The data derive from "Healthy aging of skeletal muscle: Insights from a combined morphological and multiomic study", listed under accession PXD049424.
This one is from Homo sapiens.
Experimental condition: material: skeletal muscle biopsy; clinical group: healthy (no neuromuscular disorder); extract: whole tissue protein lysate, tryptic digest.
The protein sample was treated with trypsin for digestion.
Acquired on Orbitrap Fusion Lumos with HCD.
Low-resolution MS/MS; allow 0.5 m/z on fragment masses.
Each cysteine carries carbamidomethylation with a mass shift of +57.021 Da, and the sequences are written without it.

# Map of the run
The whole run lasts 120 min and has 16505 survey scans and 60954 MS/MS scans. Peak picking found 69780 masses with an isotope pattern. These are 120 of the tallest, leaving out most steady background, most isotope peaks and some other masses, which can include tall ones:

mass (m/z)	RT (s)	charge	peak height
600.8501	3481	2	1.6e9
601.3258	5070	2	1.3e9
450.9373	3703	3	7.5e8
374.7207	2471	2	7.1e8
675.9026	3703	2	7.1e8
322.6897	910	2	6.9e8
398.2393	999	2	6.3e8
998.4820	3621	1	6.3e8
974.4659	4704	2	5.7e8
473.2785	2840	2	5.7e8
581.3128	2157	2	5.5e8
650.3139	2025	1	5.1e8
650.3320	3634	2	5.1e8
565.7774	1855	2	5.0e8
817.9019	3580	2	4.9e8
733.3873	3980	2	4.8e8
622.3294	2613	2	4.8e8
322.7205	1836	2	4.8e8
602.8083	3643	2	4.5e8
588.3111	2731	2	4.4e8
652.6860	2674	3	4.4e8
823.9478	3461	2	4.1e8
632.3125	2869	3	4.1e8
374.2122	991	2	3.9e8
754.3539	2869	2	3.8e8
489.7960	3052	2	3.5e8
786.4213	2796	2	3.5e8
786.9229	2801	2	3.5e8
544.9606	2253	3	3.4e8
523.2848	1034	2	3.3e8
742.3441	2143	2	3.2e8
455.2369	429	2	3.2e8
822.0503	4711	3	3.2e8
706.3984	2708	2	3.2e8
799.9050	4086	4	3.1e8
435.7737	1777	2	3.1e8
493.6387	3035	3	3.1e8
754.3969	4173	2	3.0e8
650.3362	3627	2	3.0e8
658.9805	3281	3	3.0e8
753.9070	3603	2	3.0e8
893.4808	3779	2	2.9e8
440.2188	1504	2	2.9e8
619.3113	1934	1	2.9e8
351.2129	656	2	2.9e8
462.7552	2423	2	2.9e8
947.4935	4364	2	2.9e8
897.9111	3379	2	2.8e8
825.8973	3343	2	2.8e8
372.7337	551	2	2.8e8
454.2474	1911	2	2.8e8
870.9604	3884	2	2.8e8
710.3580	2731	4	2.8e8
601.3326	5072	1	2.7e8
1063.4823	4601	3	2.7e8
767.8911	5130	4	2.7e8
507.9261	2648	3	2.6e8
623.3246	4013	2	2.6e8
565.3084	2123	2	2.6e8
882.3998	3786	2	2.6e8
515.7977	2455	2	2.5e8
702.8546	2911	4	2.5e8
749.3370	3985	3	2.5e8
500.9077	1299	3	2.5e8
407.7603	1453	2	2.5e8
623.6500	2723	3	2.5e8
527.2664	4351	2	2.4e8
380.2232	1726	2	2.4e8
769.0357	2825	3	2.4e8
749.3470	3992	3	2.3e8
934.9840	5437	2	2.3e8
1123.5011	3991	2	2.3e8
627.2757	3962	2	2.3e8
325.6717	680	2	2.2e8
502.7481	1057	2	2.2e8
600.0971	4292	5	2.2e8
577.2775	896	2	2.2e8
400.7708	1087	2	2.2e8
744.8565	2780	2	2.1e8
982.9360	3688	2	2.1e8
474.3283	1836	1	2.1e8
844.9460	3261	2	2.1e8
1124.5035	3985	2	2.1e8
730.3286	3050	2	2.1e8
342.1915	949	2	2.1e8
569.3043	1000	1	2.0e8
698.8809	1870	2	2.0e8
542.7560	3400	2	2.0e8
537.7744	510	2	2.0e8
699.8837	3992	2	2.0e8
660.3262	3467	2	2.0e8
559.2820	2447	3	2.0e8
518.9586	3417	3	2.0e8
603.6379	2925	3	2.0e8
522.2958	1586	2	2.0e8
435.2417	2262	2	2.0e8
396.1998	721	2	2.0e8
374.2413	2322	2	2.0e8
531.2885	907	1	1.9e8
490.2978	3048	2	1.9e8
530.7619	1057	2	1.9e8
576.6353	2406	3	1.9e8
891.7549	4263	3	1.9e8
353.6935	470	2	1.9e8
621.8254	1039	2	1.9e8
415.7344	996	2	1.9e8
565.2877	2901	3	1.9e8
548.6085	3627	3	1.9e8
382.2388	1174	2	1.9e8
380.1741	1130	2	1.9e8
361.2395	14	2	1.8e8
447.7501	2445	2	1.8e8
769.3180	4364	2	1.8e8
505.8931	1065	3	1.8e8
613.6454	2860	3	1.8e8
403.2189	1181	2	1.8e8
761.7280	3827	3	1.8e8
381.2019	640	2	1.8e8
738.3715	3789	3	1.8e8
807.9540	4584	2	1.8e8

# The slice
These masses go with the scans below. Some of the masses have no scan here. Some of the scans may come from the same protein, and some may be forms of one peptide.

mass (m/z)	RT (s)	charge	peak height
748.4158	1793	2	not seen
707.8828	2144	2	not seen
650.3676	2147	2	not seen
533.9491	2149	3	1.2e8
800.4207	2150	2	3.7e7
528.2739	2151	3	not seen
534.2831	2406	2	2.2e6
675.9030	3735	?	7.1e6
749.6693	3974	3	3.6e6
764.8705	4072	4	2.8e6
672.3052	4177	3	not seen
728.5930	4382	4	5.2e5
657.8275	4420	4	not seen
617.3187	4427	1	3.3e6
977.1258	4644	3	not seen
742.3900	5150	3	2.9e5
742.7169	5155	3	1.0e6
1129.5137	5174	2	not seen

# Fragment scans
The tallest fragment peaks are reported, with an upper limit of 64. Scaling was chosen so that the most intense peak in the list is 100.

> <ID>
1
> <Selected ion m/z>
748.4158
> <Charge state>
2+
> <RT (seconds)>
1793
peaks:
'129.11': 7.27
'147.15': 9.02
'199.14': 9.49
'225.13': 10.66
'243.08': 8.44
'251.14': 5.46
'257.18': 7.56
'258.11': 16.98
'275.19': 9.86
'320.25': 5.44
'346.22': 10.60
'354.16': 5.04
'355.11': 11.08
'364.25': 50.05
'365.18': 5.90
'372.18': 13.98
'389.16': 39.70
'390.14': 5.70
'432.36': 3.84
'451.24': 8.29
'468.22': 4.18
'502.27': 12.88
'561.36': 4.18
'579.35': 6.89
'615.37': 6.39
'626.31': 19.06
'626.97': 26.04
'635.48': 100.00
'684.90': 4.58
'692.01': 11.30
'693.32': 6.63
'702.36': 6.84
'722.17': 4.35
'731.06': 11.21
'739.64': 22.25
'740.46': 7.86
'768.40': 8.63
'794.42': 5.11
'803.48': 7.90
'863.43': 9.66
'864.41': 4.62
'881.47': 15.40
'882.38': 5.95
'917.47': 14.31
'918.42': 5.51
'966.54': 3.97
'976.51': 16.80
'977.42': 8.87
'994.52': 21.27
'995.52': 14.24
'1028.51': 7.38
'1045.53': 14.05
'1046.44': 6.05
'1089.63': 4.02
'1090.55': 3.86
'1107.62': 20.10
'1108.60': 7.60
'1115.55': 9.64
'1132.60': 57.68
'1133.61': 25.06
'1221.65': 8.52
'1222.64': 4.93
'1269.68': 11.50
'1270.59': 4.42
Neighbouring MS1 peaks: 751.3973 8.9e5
Ranking:
- LLHSQNTSLINQK: 0.99
From: Myosin-7 (MYH7, P12883) (or a close relative)
Peak assignments:
y1-H2O	129.11
y1	147.15
a2	199.14
y2-H2O	257.18
y2-NH3	258.11
y2	275.19
b3-H2O	346.22
b3	364.25
b3 M+1	365.18
y3-NH3	372.18
y3	389.16
y3 M+1	390.14
b4	451.24
y4	502.27
b5-H2O	561.36
b5	579.35
y5	615.37
y11-H2O(2+)	626.31
y11(2+)	635.48
y12(2+)	692.01
b6	693.32
y6	702.36
prec-H2O(2+)	739.64
b7	794.42
y7	803.48
b8-H2O	863.43
b8	881.47
b8 M+1	882.38
y8	917.47
y8 M+1	918.42
a9	966.54
b9-H2O	976.51
b9-H2O M+1	977.42
b9	994.52
b9 M+1	995.52
y9-NH3	1028.51
y9	1045.53
y9 M+1	1046.44
b10-H2O	1089.63
b10	1107.62
b10 M+1	1108.60
y10-NH3	1115.55
y10	1132.60
y10 M+1	1133.61
b11	1221.65
b11 M+1	1222.64
y11	1269.68
y11 M+1	1270.59

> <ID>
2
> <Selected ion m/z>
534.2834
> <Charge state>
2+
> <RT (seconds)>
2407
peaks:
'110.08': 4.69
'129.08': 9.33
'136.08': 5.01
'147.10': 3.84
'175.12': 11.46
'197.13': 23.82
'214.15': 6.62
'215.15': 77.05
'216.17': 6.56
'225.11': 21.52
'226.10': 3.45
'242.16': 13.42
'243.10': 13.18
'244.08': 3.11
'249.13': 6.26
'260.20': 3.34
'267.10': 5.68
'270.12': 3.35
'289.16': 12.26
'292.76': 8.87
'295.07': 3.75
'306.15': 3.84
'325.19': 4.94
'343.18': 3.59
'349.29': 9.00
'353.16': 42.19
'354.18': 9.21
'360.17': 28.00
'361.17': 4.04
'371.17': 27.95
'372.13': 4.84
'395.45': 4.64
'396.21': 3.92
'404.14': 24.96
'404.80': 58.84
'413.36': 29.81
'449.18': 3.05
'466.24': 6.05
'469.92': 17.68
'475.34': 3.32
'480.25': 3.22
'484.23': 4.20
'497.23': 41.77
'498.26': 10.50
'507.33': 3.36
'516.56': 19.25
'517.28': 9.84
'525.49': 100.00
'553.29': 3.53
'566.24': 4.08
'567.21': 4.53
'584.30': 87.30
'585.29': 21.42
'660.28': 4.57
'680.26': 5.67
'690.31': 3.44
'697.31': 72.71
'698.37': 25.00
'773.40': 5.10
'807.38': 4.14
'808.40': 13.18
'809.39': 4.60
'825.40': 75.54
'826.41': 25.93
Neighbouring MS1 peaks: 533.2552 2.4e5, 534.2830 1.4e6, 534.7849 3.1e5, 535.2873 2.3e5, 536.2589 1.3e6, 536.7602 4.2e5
Ranking:
- EIQLSHANR: 0.99
From: Myosin-7 (MYH7, P12883) (or a close relative)
Peak assignments:
Imm-H	110.08
y1	175.12
a2	215.15
b2-H2O	225.11
b2	243.10
y4(2+)	249.13
y2	289.16
y5(2+)	292.76
y6(2+)	349.29
b3-H2O	353.16
y3	360.17
y3 M+1	361.17
b3	371.17
b3 M+1	372.13
y7-H2O(2+)	404.14
y7(2+)	413.36
b4-H2O	466.24
y8(2+)	469.92
y4-NH3	480.25
b4	484.23
y4	497.23
y4 M+1	498.26
prec-H2O(2+)	525.49
b5-H2O	553.29
y5-H2O	566.24
y5-NH3	567.21
y5	584.30
y5 M+1	585.29
b6-H2O	690.31
y6	697.31
y6 M+1	698.37
y7-H2O	807.38
y7-NH3	808.40
y7-NH3 M+1	809.39
y7	825.40
y7 M+1	826.41

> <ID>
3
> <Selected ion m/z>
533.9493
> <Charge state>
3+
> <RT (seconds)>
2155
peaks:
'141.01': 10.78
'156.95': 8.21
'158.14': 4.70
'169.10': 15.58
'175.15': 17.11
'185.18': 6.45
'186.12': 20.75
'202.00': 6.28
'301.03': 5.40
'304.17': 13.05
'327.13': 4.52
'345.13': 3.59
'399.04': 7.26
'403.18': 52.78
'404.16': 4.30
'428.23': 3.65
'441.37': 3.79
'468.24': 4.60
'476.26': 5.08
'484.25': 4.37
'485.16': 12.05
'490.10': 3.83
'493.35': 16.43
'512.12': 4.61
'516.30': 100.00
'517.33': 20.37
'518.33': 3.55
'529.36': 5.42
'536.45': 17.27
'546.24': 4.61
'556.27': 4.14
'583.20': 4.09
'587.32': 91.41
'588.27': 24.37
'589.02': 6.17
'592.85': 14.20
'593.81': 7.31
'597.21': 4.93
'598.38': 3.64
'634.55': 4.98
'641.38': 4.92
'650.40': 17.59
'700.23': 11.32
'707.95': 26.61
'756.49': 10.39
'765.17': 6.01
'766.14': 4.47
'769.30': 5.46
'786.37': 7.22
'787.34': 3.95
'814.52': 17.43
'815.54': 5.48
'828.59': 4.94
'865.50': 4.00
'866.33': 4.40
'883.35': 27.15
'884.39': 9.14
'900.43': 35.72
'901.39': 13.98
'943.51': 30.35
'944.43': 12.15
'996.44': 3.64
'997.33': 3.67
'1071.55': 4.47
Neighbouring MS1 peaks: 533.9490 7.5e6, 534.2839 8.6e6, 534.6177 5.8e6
Ranking:
- ANDDLKENIAIVER: 0.99
From: Myosin-7 (MYH7, P12883) (or a close relative)
Peak assignments:
b2-NH3	169.10
y1	175.15
b2	186.12
b3	301.03
y2	304.17
y3	403.18
y3 M+1	404.16
y4	516.30
y4 M+1	517.33
b5	529.36
y9(2+)	536.45
y5	587.32
y5 M+1	588.27
y10(2+)	592.85
y11-H2O(2+)	641.38
y11(2+)	650.40
y12(2+)	707.95
b7-NH3	769.30
b7	786.37
b7 M+1	787.34
y7	814.52
y7 M+1	815.54
b8-NH3	883.35
b8-NH3 M+1	884.39
b8	900.43
b8 M+1	901.39
y8	943.51
y8 M+1	944.43
b9-NH3	996.44
y9	1071.55

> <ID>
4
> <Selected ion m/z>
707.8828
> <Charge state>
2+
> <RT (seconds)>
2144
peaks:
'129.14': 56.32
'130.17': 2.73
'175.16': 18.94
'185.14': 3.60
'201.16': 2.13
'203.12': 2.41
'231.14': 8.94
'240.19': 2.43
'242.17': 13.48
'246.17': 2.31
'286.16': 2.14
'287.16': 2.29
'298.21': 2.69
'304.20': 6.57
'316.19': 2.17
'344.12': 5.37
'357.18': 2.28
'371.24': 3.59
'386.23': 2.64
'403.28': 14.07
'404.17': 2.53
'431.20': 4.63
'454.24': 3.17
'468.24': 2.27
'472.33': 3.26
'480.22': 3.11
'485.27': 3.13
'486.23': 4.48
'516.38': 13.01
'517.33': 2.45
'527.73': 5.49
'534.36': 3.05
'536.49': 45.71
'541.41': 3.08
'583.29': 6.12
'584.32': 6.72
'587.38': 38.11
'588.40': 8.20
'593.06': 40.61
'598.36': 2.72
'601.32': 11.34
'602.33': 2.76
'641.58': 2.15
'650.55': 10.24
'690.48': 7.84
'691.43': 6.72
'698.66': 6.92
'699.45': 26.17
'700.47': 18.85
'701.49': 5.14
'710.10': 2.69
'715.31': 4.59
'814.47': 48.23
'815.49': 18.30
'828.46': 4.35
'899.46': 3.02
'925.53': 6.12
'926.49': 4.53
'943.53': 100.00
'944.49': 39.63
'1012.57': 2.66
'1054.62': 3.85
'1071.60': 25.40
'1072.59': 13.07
Compared with scan 3, this peptide measures about 185.08 Da lighter. Shared peaks include that scan's y4, y5, y7, y8, y9, y9(2+), y10(2+) and y11(2+). Shifted by that mass: that scan's b5 to 344.12 (b3 here), b7 to 601.32 (b5 here), b8 to 715.31 (b6 here).
Ranking:
- DDLKENIAIVER: 0.99
From: Myosin-7 (MYH7, P12883) (or a close relative)
Peak assignments:
y1	175.16
a2	203.12
b2	231.14
y2-H2O	286.16
y2-NH3	287.16
y2	304.20
a3	316.19
b3	344.12
y3-NH3	386.23
y3	403.28
y3 M+1	404.17
b4-H2O	454.24
y4	516.38
y4 M+1	517.33
y9(2+)	536.49
b5-H2O	583.29
b5-NH3	584.32
y5	587.38
y5 M+1	588.40
y10(2+)	593.06
b5	601.32
b5 M+1	602.33
y11(2+)	650.55
y6	700.47
y6 M+1	701.49
b6	715.31
y7	814.47
y7 M+1	815.49
b7	828.46
b8	899.46
y8-H2O	925.53
y8	943.53
y8 M+1	944.49
b9	1012.57
y9-NH3	1054.62
y9	1071.60
y9 M+1	1072.59

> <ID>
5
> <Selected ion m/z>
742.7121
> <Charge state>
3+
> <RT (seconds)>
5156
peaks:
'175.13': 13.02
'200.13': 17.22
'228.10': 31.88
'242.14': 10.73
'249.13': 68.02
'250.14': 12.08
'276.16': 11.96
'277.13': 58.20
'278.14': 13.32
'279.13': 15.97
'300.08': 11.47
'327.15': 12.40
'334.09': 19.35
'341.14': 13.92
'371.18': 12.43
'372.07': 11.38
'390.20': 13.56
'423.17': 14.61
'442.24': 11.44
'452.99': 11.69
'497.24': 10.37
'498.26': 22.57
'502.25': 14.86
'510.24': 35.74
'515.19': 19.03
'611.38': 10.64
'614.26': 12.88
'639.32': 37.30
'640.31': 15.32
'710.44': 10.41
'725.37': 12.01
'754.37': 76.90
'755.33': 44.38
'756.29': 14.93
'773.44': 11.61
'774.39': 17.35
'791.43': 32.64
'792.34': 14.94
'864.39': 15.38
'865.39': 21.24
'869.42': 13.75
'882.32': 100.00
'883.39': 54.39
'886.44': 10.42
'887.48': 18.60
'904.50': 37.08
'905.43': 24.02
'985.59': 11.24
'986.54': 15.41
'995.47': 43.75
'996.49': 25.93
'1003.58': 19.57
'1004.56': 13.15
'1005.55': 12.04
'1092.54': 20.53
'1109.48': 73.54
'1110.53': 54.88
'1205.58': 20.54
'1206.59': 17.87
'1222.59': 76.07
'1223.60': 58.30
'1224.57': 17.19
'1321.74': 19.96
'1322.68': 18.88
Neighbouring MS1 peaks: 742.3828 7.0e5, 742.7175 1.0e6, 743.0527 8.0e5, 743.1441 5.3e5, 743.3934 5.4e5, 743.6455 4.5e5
Ranking:
- IYLTADNLVLN(+0.98)LQDESFTR: 0.85
- other: 0.15
From: Prohibitin-2 (PHB2, Q99623)
Peak assignments:
y1	175.13
a2	249.13
y2	276.16
b2	277.13
b3	390.20
y3	423.17
y8(2+)	498.26
b9(2+)	502.25
y4	510.24
y5	639.32
y5 M+1	640.31
y6	754.37
y6 M+1	755.33
b7-H2O	773.44
b7-NH3	774.39
b7	791.43
b7 M+1	792.34
y7-H2O	864.39
y7-NH3	865.39
y7	882.32
y7 M+1	883.39
b8-H2O	886.44
b8-NH3	887.48
b8	904.50
b8 M+1	905.43
b9-H2O	985.59
b9-NH3	986.54
y8	995.47
y8 M+1	996.49
b9	1003.58
b9 M+1	1004.56
y9-H2O	1092.54
y10-H2O	1205.58
y10-H2O M+1	1206.59

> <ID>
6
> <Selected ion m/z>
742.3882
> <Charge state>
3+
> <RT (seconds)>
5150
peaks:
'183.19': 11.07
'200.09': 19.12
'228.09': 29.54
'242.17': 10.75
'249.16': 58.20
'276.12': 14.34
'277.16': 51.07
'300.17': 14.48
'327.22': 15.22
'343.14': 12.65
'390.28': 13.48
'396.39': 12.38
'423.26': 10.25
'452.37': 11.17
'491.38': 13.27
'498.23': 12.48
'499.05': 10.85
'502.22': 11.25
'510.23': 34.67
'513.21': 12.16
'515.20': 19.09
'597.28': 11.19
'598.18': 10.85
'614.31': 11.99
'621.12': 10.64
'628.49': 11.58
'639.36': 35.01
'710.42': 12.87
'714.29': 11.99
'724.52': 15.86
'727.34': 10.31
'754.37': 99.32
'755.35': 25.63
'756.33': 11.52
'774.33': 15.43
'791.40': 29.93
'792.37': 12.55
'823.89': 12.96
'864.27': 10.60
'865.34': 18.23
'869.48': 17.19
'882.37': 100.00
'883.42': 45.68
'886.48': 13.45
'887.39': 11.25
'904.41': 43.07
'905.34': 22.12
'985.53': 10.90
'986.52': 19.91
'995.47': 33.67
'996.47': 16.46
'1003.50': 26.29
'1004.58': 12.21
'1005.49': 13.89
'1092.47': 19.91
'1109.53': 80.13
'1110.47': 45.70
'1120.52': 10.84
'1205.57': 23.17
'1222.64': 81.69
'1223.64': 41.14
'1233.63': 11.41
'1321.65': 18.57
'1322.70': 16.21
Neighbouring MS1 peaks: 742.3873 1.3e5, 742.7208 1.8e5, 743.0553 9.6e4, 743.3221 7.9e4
Compared with scan 5, this peptide measures about 0.97 Da lighter. Recurring here: scan 5's y2, y3, y4, y5, y6, y7, y8 and y8(2+).
Ranking:
- IYLTADNLVLNLQDESFTR: 0.99
From: Prohibitin-2 (PHB2, Q99623)
Peak assignments:
a2	249.16
y2	276.12
b2	277.16
b3	390.28
y3	423.26
b4	491.38
y8(2+)	498.23
b9(2+)	502.22
y4	510.23
y5	639.36
y6	754.37
y6 M+1	755.35
b7-NH3	774.33
b7	791.40
b7 M+1	792.37
y7-NH3	865.34
y7	882.37
y7 M+1	883.42
b8-H2O	886.48
b8	904.41
b8 M+1	905.34
b9-H2O	985.53
b9-NH3	986.52
y8	995.47
y8 M+1	996.47
b9	1003.50
b9 M+1	1004.58
y9-NH3	1092.47
y9	1109.53
y9 M+1	1110.47
y10-NH3	1205.57
y10	1222.64
y10 M+1	1223.64
y11	1321.65
y11 M+1	1322.70

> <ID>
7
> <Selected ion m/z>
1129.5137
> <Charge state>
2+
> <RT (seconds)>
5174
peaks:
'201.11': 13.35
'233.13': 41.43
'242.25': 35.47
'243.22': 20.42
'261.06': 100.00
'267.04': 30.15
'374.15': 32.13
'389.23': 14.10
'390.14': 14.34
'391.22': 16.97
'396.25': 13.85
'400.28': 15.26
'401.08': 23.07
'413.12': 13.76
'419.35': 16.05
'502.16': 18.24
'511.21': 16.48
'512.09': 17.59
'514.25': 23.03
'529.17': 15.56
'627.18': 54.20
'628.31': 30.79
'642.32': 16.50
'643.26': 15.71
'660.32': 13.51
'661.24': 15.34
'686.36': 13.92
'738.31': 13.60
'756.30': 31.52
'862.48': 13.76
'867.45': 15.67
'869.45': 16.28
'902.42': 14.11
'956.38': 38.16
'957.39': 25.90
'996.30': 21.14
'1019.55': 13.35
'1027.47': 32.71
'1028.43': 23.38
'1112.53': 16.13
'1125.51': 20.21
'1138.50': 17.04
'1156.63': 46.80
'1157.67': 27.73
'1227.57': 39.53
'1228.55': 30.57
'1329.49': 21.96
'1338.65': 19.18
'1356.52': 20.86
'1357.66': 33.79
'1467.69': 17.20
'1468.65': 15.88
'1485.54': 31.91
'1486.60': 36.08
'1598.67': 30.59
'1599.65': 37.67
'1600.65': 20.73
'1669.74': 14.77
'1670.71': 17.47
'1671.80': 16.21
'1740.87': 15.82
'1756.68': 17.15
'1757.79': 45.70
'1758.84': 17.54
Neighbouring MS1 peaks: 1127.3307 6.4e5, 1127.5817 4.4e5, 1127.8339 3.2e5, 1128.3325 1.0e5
Ranking:
- MELQSALEEAEASLEHEEGK(+27.99): 0.55
- other: 0.45
From: Myosin-7 (MYH7, P12883), if the peptide is right
Peak assignments:
a2	233.13
b2	261.06
b3	374.15
b4	502.16
y5	627.18
b6-H2O	642.32
b6	660.32
y6-H2O	738.31
y6	756.30
y7	869.45
b8	902.42
y8	956.38
y8 M+1	957.39
y9	1027.47
y9 M+1	1028.43
y10-H2O	1138.50
y10	1156.63
y10 M+1	1157.67
y11	1227.57
y11 M+1	1228.55
y12-H2O	1338.65
y12	1356.52
y13-H2O	1467.69
y13-H2O M+1	1468.65
y13	1485.54
y13 M+1	1486.60
y14	1598.67
y14 M+1	1599.65
y15	1669.74
y15 M+1	1670.71
y16	1756.68

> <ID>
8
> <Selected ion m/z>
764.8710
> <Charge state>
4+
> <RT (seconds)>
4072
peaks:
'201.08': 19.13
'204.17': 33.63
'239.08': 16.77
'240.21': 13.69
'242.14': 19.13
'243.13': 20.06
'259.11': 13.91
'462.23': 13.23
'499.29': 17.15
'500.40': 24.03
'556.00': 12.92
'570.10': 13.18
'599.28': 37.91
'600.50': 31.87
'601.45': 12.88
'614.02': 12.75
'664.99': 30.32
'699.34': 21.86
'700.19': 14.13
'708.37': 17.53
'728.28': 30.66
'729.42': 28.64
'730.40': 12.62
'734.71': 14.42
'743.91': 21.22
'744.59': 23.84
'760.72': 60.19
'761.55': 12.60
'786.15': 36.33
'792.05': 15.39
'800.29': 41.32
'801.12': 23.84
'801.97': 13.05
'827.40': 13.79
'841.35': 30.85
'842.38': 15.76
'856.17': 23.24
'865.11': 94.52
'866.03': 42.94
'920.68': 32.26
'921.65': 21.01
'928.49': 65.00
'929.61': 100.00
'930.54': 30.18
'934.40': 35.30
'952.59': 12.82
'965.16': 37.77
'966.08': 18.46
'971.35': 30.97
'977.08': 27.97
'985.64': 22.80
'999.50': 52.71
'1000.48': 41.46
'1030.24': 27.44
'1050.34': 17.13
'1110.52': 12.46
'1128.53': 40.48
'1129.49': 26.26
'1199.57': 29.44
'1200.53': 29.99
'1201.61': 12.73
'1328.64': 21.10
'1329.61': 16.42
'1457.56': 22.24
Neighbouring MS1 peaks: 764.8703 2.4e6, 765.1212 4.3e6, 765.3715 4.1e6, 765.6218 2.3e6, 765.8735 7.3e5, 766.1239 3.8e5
Ranking:
- KQLEAEKMELQSALEEAEASLEHEEGK: 0.99
From: Myosin-7 (MYH7, P12883)
Peak assignments:
y2	204.17
b2-H2O	239.08
y4	462.23
b4	499.29
y9(2+)	500.40
y5	599.28
b11(2+) or y12(2+)	664.99
b6	699.34
b12(2+)	708.37
y6	728.28
b13(2+)	743.91
prec-H2O(4+)	760.72
y14(2+)	786.15
b14(2+)	800.29
b7	827.40
y7	841.35
y7 M+1	842.38
b15-H2O(2+) or y16-H2O(2+)	856.17
y16(2+) or b15(2+)	865.11
y8	928.49
b16(2+)	929.61
y25(3+)	934.40
b17(2+)	965.16
y18(2+)	985.64
y9	999.50
y9 M+1	1000.48
y19(2+)	1050.34
y10-H2O	1110.52
y10	1128.53
y10 M+1	1129.49
y11	1199.57
b10	1200.53
b10 M+1	1201.61
y12	1328.64
y12 M+1	1329.61
y13	1457.56

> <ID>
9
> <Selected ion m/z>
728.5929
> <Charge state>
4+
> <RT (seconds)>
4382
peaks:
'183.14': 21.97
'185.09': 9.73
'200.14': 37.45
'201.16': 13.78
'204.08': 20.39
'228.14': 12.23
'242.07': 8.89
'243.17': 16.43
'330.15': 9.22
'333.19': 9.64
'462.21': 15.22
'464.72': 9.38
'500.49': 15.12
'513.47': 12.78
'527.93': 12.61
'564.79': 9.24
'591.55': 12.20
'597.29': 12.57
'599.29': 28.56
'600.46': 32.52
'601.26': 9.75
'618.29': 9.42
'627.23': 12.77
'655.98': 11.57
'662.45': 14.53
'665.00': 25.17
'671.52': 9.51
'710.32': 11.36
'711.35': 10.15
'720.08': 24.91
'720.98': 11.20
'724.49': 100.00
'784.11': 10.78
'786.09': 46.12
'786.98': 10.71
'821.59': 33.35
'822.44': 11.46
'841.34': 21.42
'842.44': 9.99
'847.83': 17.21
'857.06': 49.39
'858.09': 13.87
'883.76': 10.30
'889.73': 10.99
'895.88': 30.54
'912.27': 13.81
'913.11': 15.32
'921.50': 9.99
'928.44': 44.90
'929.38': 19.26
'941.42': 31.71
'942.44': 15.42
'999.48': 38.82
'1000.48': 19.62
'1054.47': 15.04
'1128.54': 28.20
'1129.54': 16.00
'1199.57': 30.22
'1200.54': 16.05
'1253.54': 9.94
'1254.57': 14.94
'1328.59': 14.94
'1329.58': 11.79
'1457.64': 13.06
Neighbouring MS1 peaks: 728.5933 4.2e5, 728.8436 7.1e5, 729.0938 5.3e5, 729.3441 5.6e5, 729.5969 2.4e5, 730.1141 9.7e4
Against scan 8, this peptide measures about 145.11 Da lighter. Shared peaks include scan 8's y8, y9, y9(2+), y10, y11, y12, y13 and y14(2+). Moved by the same mass, divided by the ion's charge: scan 8's b13(2+) to 671.52 (b12(2+) here), b16(2+) to 857.06 (b15(2+) here).
Ranking:
- QLEAEKMELQ(-17.03)SALEEAEASLEHEEGK: 0.65
- other: 0.35
From: Myosin-7 (MYH7, P12883), if the peptide is right
Peak assignments:
y2	204.08
b2	242.07
y3	333.19
y4	462.21
y8(2+)	464.72
y9(2+)	500.49
y10(2+)	564.79
y5	599.29
y11(2+)	600.46
y12(2+)	665.00
b12(2+)	671.52
y6-H2O	710.32
prec-H2O(4+)	724.49
y14(2+)	786.09
y15(2+)	821.59
y7	841.34
y7 M+1	842.44
y23(3+) or b15-H2O(2+)	847.83
b15(2+)	857.06
y8	928.44
y8 M+1	929.38
b8-H2O	941.42
y9	999.48
y9 M+1	1000.48
b9-H2O	1054.47
y10	1128.54
y10 M+1	1129.54
y11	1199.57
y11 M+1	1200.54
b11-NH3	1253.54
y12	1328.59
y12 M+1	1329.58
y13	1457.64

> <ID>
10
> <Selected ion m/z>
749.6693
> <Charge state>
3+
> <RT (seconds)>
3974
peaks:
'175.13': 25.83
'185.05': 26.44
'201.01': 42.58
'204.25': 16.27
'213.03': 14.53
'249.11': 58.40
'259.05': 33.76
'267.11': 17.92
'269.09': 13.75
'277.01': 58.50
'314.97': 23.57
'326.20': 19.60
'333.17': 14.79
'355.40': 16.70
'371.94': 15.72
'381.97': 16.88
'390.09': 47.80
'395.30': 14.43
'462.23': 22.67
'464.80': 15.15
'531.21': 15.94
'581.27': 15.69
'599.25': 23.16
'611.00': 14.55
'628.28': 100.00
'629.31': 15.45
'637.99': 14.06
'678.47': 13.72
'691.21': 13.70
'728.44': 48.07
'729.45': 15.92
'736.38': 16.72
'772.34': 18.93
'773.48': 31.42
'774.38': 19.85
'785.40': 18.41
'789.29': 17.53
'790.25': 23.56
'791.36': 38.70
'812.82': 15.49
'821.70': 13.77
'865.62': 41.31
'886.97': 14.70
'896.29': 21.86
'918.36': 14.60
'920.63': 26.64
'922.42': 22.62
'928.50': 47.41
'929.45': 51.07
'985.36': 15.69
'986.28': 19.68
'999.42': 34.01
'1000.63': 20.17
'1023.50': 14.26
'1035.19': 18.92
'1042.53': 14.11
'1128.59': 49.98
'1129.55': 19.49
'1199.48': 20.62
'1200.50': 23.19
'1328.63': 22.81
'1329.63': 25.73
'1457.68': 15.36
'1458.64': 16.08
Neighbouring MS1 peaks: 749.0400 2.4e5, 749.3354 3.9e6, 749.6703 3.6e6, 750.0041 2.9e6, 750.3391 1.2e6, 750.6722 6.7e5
Against scan 8, this peptide measures about 809.47 Da lighter. Shared peaks include that scan's y5, y6, y8, y9, y10, y11, y12 and y13.
Ranking:
- M(+15.99)ELQ(+0.98)SALEEAEASLEHEEGK: 0.55
- other: 0.45
From: Myosin-7 (MYH7, P12883), if the peptide is right
Peak assignments:
y2	204.25
a2	249.11
b2-H2O	259.05
b2	277.01
y3	333.17
b3	390.09
y4	462.23
y8(2+)	464.80
y5-H2O	581.27
y5	599.25
y6	728.44
b7-H2O	772.34
b7	790.25
y15(2+)	821.70
y17-H2O(2+)	920.63
y8	928.50
y17(2+)	929.45
y18(2+)	986.28
y9	999.42
y10	1128.59
y10 M+1	1129.55
y11	1199.48
y12	1328.63
y13	1457.68
y13 M+1	1458.64

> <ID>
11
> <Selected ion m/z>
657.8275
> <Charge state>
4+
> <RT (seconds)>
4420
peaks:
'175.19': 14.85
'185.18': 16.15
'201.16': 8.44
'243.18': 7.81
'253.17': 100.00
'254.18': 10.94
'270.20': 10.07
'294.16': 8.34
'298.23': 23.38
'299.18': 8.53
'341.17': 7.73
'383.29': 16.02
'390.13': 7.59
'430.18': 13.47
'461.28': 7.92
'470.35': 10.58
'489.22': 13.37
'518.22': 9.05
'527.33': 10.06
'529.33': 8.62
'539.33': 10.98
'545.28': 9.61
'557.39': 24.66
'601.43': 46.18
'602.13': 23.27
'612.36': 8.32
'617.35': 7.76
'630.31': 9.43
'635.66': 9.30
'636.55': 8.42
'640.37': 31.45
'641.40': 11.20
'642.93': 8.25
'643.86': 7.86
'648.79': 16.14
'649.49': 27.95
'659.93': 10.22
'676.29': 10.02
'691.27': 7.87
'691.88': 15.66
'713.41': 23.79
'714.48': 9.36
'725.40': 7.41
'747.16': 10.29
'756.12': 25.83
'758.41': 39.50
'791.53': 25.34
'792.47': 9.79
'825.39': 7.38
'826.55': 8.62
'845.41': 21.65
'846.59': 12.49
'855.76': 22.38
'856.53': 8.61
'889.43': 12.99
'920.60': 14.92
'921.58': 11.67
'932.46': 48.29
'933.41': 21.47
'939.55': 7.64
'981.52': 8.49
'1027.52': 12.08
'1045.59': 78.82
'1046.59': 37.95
Ranking:
- M(+15.99)ELQSALEEAEASLEHEEGKILR: 0.99
From: Myosin-7 (MYH7, P12883)
Peak assignments:
y1	175.19
y3(2+)	201.16
y2-H2O	270.20
y3-H2O	383.29
b3	390.13
y12(3+)	461.28
b4	518.22
y4	529.33
y10(2+)	612.36
b12(2+)	659.93
b6	676.29
y12(2+)	691.27
y13(2+)	756.12
y14(2+)	791.53
y7-H2O	826.55
y16(2+)	920.60
y8	981.52

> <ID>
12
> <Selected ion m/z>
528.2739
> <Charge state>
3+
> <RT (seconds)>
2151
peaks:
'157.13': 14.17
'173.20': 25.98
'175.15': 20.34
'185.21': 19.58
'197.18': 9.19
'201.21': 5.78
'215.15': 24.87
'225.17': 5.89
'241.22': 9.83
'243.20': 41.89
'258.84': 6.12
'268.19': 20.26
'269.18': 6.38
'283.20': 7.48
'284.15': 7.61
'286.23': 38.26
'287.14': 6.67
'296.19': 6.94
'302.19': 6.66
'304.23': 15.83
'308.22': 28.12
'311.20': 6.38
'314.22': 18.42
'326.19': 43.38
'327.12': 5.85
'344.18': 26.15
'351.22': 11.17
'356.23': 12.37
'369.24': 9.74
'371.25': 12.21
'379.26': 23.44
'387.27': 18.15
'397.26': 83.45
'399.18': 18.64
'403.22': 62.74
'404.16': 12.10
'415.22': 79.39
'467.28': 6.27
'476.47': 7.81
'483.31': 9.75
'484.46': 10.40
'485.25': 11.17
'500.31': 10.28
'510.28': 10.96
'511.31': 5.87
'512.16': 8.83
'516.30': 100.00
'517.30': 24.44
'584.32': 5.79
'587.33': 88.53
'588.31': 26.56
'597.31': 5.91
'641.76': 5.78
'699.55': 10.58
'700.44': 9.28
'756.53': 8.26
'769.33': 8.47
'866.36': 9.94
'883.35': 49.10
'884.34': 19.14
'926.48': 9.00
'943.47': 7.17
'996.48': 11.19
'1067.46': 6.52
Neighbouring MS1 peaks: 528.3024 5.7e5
Against scan 3, this peptide measures about 17.03 Da lighter. Shared peaks include that scan's y1, y2, y3, y4 and y5. Shifted by that mass, divided by the ion's charge: scan 3's b8 to 883.35, y8 to 926.48, y10(2+) to 584.32, y11(2+) to 641.76, y12(2+) to 699.55.
Ranking:
- ANDDLKEN(-17.03)IAIVER: 0.60
- AN(-17.03)DDLKENIAIVER: 0.05
- other: 0.35
Same sequence; the site is what is uncertain.
From: Myosin-7 (MYH7, P12883) (or a close relative), if the peptide is right
Peak assignments (first sequence):
y1-H2O	157.13
y1	175.15
y4(2+)	258.84
b3-H2O	283.20
b3-NH3	284.15
y2	304.23
y7(2+) or b4-NH3	399.18
y3	403.22
y3 M+1	404.16
b5-NH3	512.16
y4	516.30
y4 M+1	517.30
y10(2+)	584.32
y5	587.33
y5 M+1	588.31
y11(2+)	641.76
y12(2+)	699.55
y6	700.44
y13(2+)	756.53
b7-NH3	769.33
b8-NH3	866.36
b8	883.35
b8 M+1	884.34
y8	926.48
b9	996.48
b10	1067.46

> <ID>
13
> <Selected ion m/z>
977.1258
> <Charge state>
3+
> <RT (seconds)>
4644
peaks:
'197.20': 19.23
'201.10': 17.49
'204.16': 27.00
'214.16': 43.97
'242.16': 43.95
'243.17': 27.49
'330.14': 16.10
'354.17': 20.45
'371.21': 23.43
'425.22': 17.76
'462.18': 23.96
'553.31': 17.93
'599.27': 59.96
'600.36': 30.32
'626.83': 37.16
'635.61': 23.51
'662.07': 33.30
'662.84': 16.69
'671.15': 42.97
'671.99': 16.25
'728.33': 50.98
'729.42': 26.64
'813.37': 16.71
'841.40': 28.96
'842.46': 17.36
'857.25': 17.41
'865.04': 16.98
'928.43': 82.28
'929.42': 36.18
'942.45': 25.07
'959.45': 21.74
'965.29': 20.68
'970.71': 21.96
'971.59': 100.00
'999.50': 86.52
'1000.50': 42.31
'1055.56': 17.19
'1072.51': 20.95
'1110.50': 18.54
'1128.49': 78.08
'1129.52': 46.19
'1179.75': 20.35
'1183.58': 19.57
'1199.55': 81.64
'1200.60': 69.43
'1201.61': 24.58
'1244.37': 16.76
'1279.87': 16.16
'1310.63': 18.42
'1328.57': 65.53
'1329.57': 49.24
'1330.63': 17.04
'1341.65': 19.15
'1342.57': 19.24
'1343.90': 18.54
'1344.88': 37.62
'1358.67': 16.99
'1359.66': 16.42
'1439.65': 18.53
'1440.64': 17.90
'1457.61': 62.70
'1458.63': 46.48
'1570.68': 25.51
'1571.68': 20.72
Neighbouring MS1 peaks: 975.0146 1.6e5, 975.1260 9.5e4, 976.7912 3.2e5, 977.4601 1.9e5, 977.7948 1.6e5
Against scan 8, this peptide measures about 127.10 Da lighter. Recurring here: scan 8's y6, y7, y8, y9, y10, y11, y12 and y13.
Ranking:
- QLEAEKMELQ(+0.98)SALEEAEASLEHEEGK: 0.90
- QLEAEKMELQSALEEAEASLEHEEGK as its M+1 isotope: 0.05
The extra dalton could be deamidation or an isotope peak.
From: Myosin-7 (MYH7, P12883)
Peak assignments (first sequence):
y2	204.16
a2	214.16
b2	242.16
b3-NH3	354.17
b3	371.21
b4-NH3	425.22
y4	462.18
b5-H2O	553.31
y5	599.27
y5 M+1	600.36
y6	728.33
b7-NH3	813.37
y7	841.40
y7 M+1	842.46
y16(2+)	865.04
y8	928.43
b8-NH3	942.45
b8	959.45
y9	999.50
y9 M+1	1000.50
b9-NH3	1055.56
b9	1072.51
y10-H2O	1110.50
y10	1128.49
y10 M+1	1129.52
b10-H2O	1183.58
y11	1199.55
y11 M+1	1200.60
y22(2+)	1244.37
y12-H2O	1310.63
y12	1328.57
y12 M+1	1329.57
b12-H2O	1341.65
b12-NH3	1342.57
y24(2+)	1344.88
y13-H2O	1439.65
y13-H2O M+1	1440.64
y13	1457.61
y13 M+1	1458.63
y14	1570.68
y14 M+1	1571.68

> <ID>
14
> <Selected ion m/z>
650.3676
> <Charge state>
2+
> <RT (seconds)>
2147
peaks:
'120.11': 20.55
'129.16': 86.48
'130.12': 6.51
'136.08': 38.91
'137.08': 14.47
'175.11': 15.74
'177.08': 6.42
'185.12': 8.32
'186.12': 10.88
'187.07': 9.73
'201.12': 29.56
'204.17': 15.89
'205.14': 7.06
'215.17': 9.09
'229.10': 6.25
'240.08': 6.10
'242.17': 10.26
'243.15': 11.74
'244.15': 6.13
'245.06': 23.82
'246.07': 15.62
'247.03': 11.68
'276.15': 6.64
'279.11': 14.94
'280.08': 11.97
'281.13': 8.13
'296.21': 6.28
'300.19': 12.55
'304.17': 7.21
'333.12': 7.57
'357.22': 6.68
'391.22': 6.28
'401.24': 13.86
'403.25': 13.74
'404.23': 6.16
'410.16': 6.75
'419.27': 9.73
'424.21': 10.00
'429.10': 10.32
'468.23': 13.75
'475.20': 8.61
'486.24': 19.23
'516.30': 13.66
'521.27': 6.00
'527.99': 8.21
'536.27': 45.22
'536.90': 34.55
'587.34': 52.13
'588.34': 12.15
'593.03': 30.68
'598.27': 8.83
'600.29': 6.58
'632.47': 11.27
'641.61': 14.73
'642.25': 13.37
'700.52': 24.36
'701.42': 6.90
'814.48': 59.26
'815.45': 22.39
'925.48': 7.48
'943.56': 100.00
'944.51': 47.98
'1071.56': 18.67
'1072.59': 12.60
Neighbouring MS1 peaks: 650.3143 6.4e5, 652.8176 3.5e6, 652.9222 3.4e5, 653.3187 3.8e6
Relative to scan 4, the neutral mass is about 115.03 Da lighter. Shared peaks include that scan's y4, y5, y6, y7, y8, y9, y9(2+) and y10(2+). Moved by the same mass: that scan's b3 to 229.10 (b2 here), b5 to 486.24 (b4 here), b6 to 600.29 (b5 here).
Ranking:
- DLKENIAIVER: 0.99
From: Myosin-7 (MYH7, P12883) (or a close relative)
Peak assignments:
y1	175.11
a2	201.12
b2	229.10
y2	304.17
b3	357.22
y3	403.25
b4-H2O	468.23
b4	486.24
y4	516.30
y9(2+)	536.27
y5	587.34
y5 M+1	588.34
y10(2+)	593.03
b5	600.29
prec-H2O(2+)	641.61
y6	700.52
y6 M+1	701.42
y7	814.48
y7 M+1	815.45
y8-H2O	925.48
y8	943.56
y8 M+1	944.51
y9	1071.56
y9 M+1	1072.59

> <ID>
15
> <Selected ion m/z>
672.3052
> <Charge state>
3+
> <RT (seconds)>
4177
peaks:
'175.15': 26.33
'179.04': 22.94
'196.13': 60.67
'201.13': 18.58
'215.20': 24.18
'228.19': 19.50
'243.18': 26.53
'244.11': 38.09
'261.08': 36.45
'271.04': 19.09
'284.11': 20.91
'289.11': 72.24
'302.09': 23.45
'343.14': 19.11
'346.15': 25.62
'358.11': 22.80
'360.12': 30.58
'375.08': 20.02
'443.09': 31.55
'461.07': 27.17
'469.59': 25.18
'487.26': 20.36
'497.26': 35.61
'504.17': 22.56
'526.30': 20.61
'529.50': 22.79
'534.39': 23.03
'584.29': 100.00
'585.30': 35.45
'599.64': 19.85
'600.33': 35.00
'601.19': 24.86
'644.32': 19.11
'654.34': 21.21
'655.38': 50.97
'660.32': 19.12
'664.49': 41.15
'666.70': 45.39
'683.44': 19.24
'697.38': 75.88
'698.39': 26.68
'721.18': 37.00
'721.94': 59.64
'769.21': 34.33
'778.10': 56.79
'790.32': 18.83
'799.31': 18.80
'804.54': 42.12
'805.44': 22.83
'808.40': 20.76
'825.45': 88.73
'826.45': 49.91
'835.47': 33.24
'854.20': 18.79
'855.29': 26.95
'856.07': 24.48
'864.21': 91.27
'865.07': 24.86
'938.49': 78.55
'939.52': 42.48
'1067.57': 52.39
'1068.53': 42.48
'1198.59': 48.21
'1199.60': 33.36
Ranking: unidentified

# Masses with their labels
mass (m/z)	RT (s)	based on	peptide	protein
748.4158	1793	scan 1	LLHSQNTSLINQK	MYH7 (or a close relative)
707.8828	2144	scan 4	DDLKENIAIVER	MYH7 (or a close relative)
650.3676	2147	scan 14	DLKENIAIVER	MYH7 (or a close relative)
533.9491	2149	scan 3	ANDDLKENIAIVER	MYH7 (or a close relative)
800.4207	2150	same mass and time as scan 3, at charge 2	ANDDLKENIAIVER	MYH7 (or a close relative)
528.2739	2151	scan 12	ANDDLKEN(-17.03)IAIVER (uncertain)	MYH7 (or a close relative), if the peptide is right
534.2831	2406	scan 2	EIQLSHANR	MYH7 (or a close relative)
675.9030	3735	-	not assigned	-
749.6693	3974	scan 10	M(+15.99)ELQ(+0.98)SALEEAEASLEHEEGK (uncertain)	MYH7, if the peptide is right
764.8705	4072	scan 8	KQLEAEKMELQSALEEAEASLEHEEGK	MYH7
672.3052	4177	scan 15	not assigned	-
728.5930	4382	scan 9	QLEAEKMELQ(-17.03)SALEEAEASLEHEEGK (uncertain)	MYH7, if the peptide is right
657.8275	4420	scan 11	M(+15.99)ELQSALEEAEASLEHEEGKILR	MYH7
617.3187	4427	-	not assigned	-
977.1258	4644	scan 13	QLEAEKMELQ(+0.98)SALEEAEASLEHEEGK	MYH7
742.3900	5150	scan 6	IYLTADNLVLNLQDESFTR	PHB2
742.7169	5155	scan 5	IYLTADNLVLN(+0.98)LQDESFTR	PHB2
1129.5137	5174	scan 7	MELQSALEEAEASLEHEEGK(+27.99) (uncertain)	MYH7, if the peptide is right

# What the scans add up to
- Scans 1, 2, 3, 4, 8, 11, 13 and 14: 8 peptides of Myosin-7 (MYH7, P12883). These scans cover residues 1531-1560, 1626-1634, 1663-1676 and 1715-1727 of its 1935 residues. 5 of the peptides could also come from a close relative. Scans 7, 9, 10 and 12 may belong here too.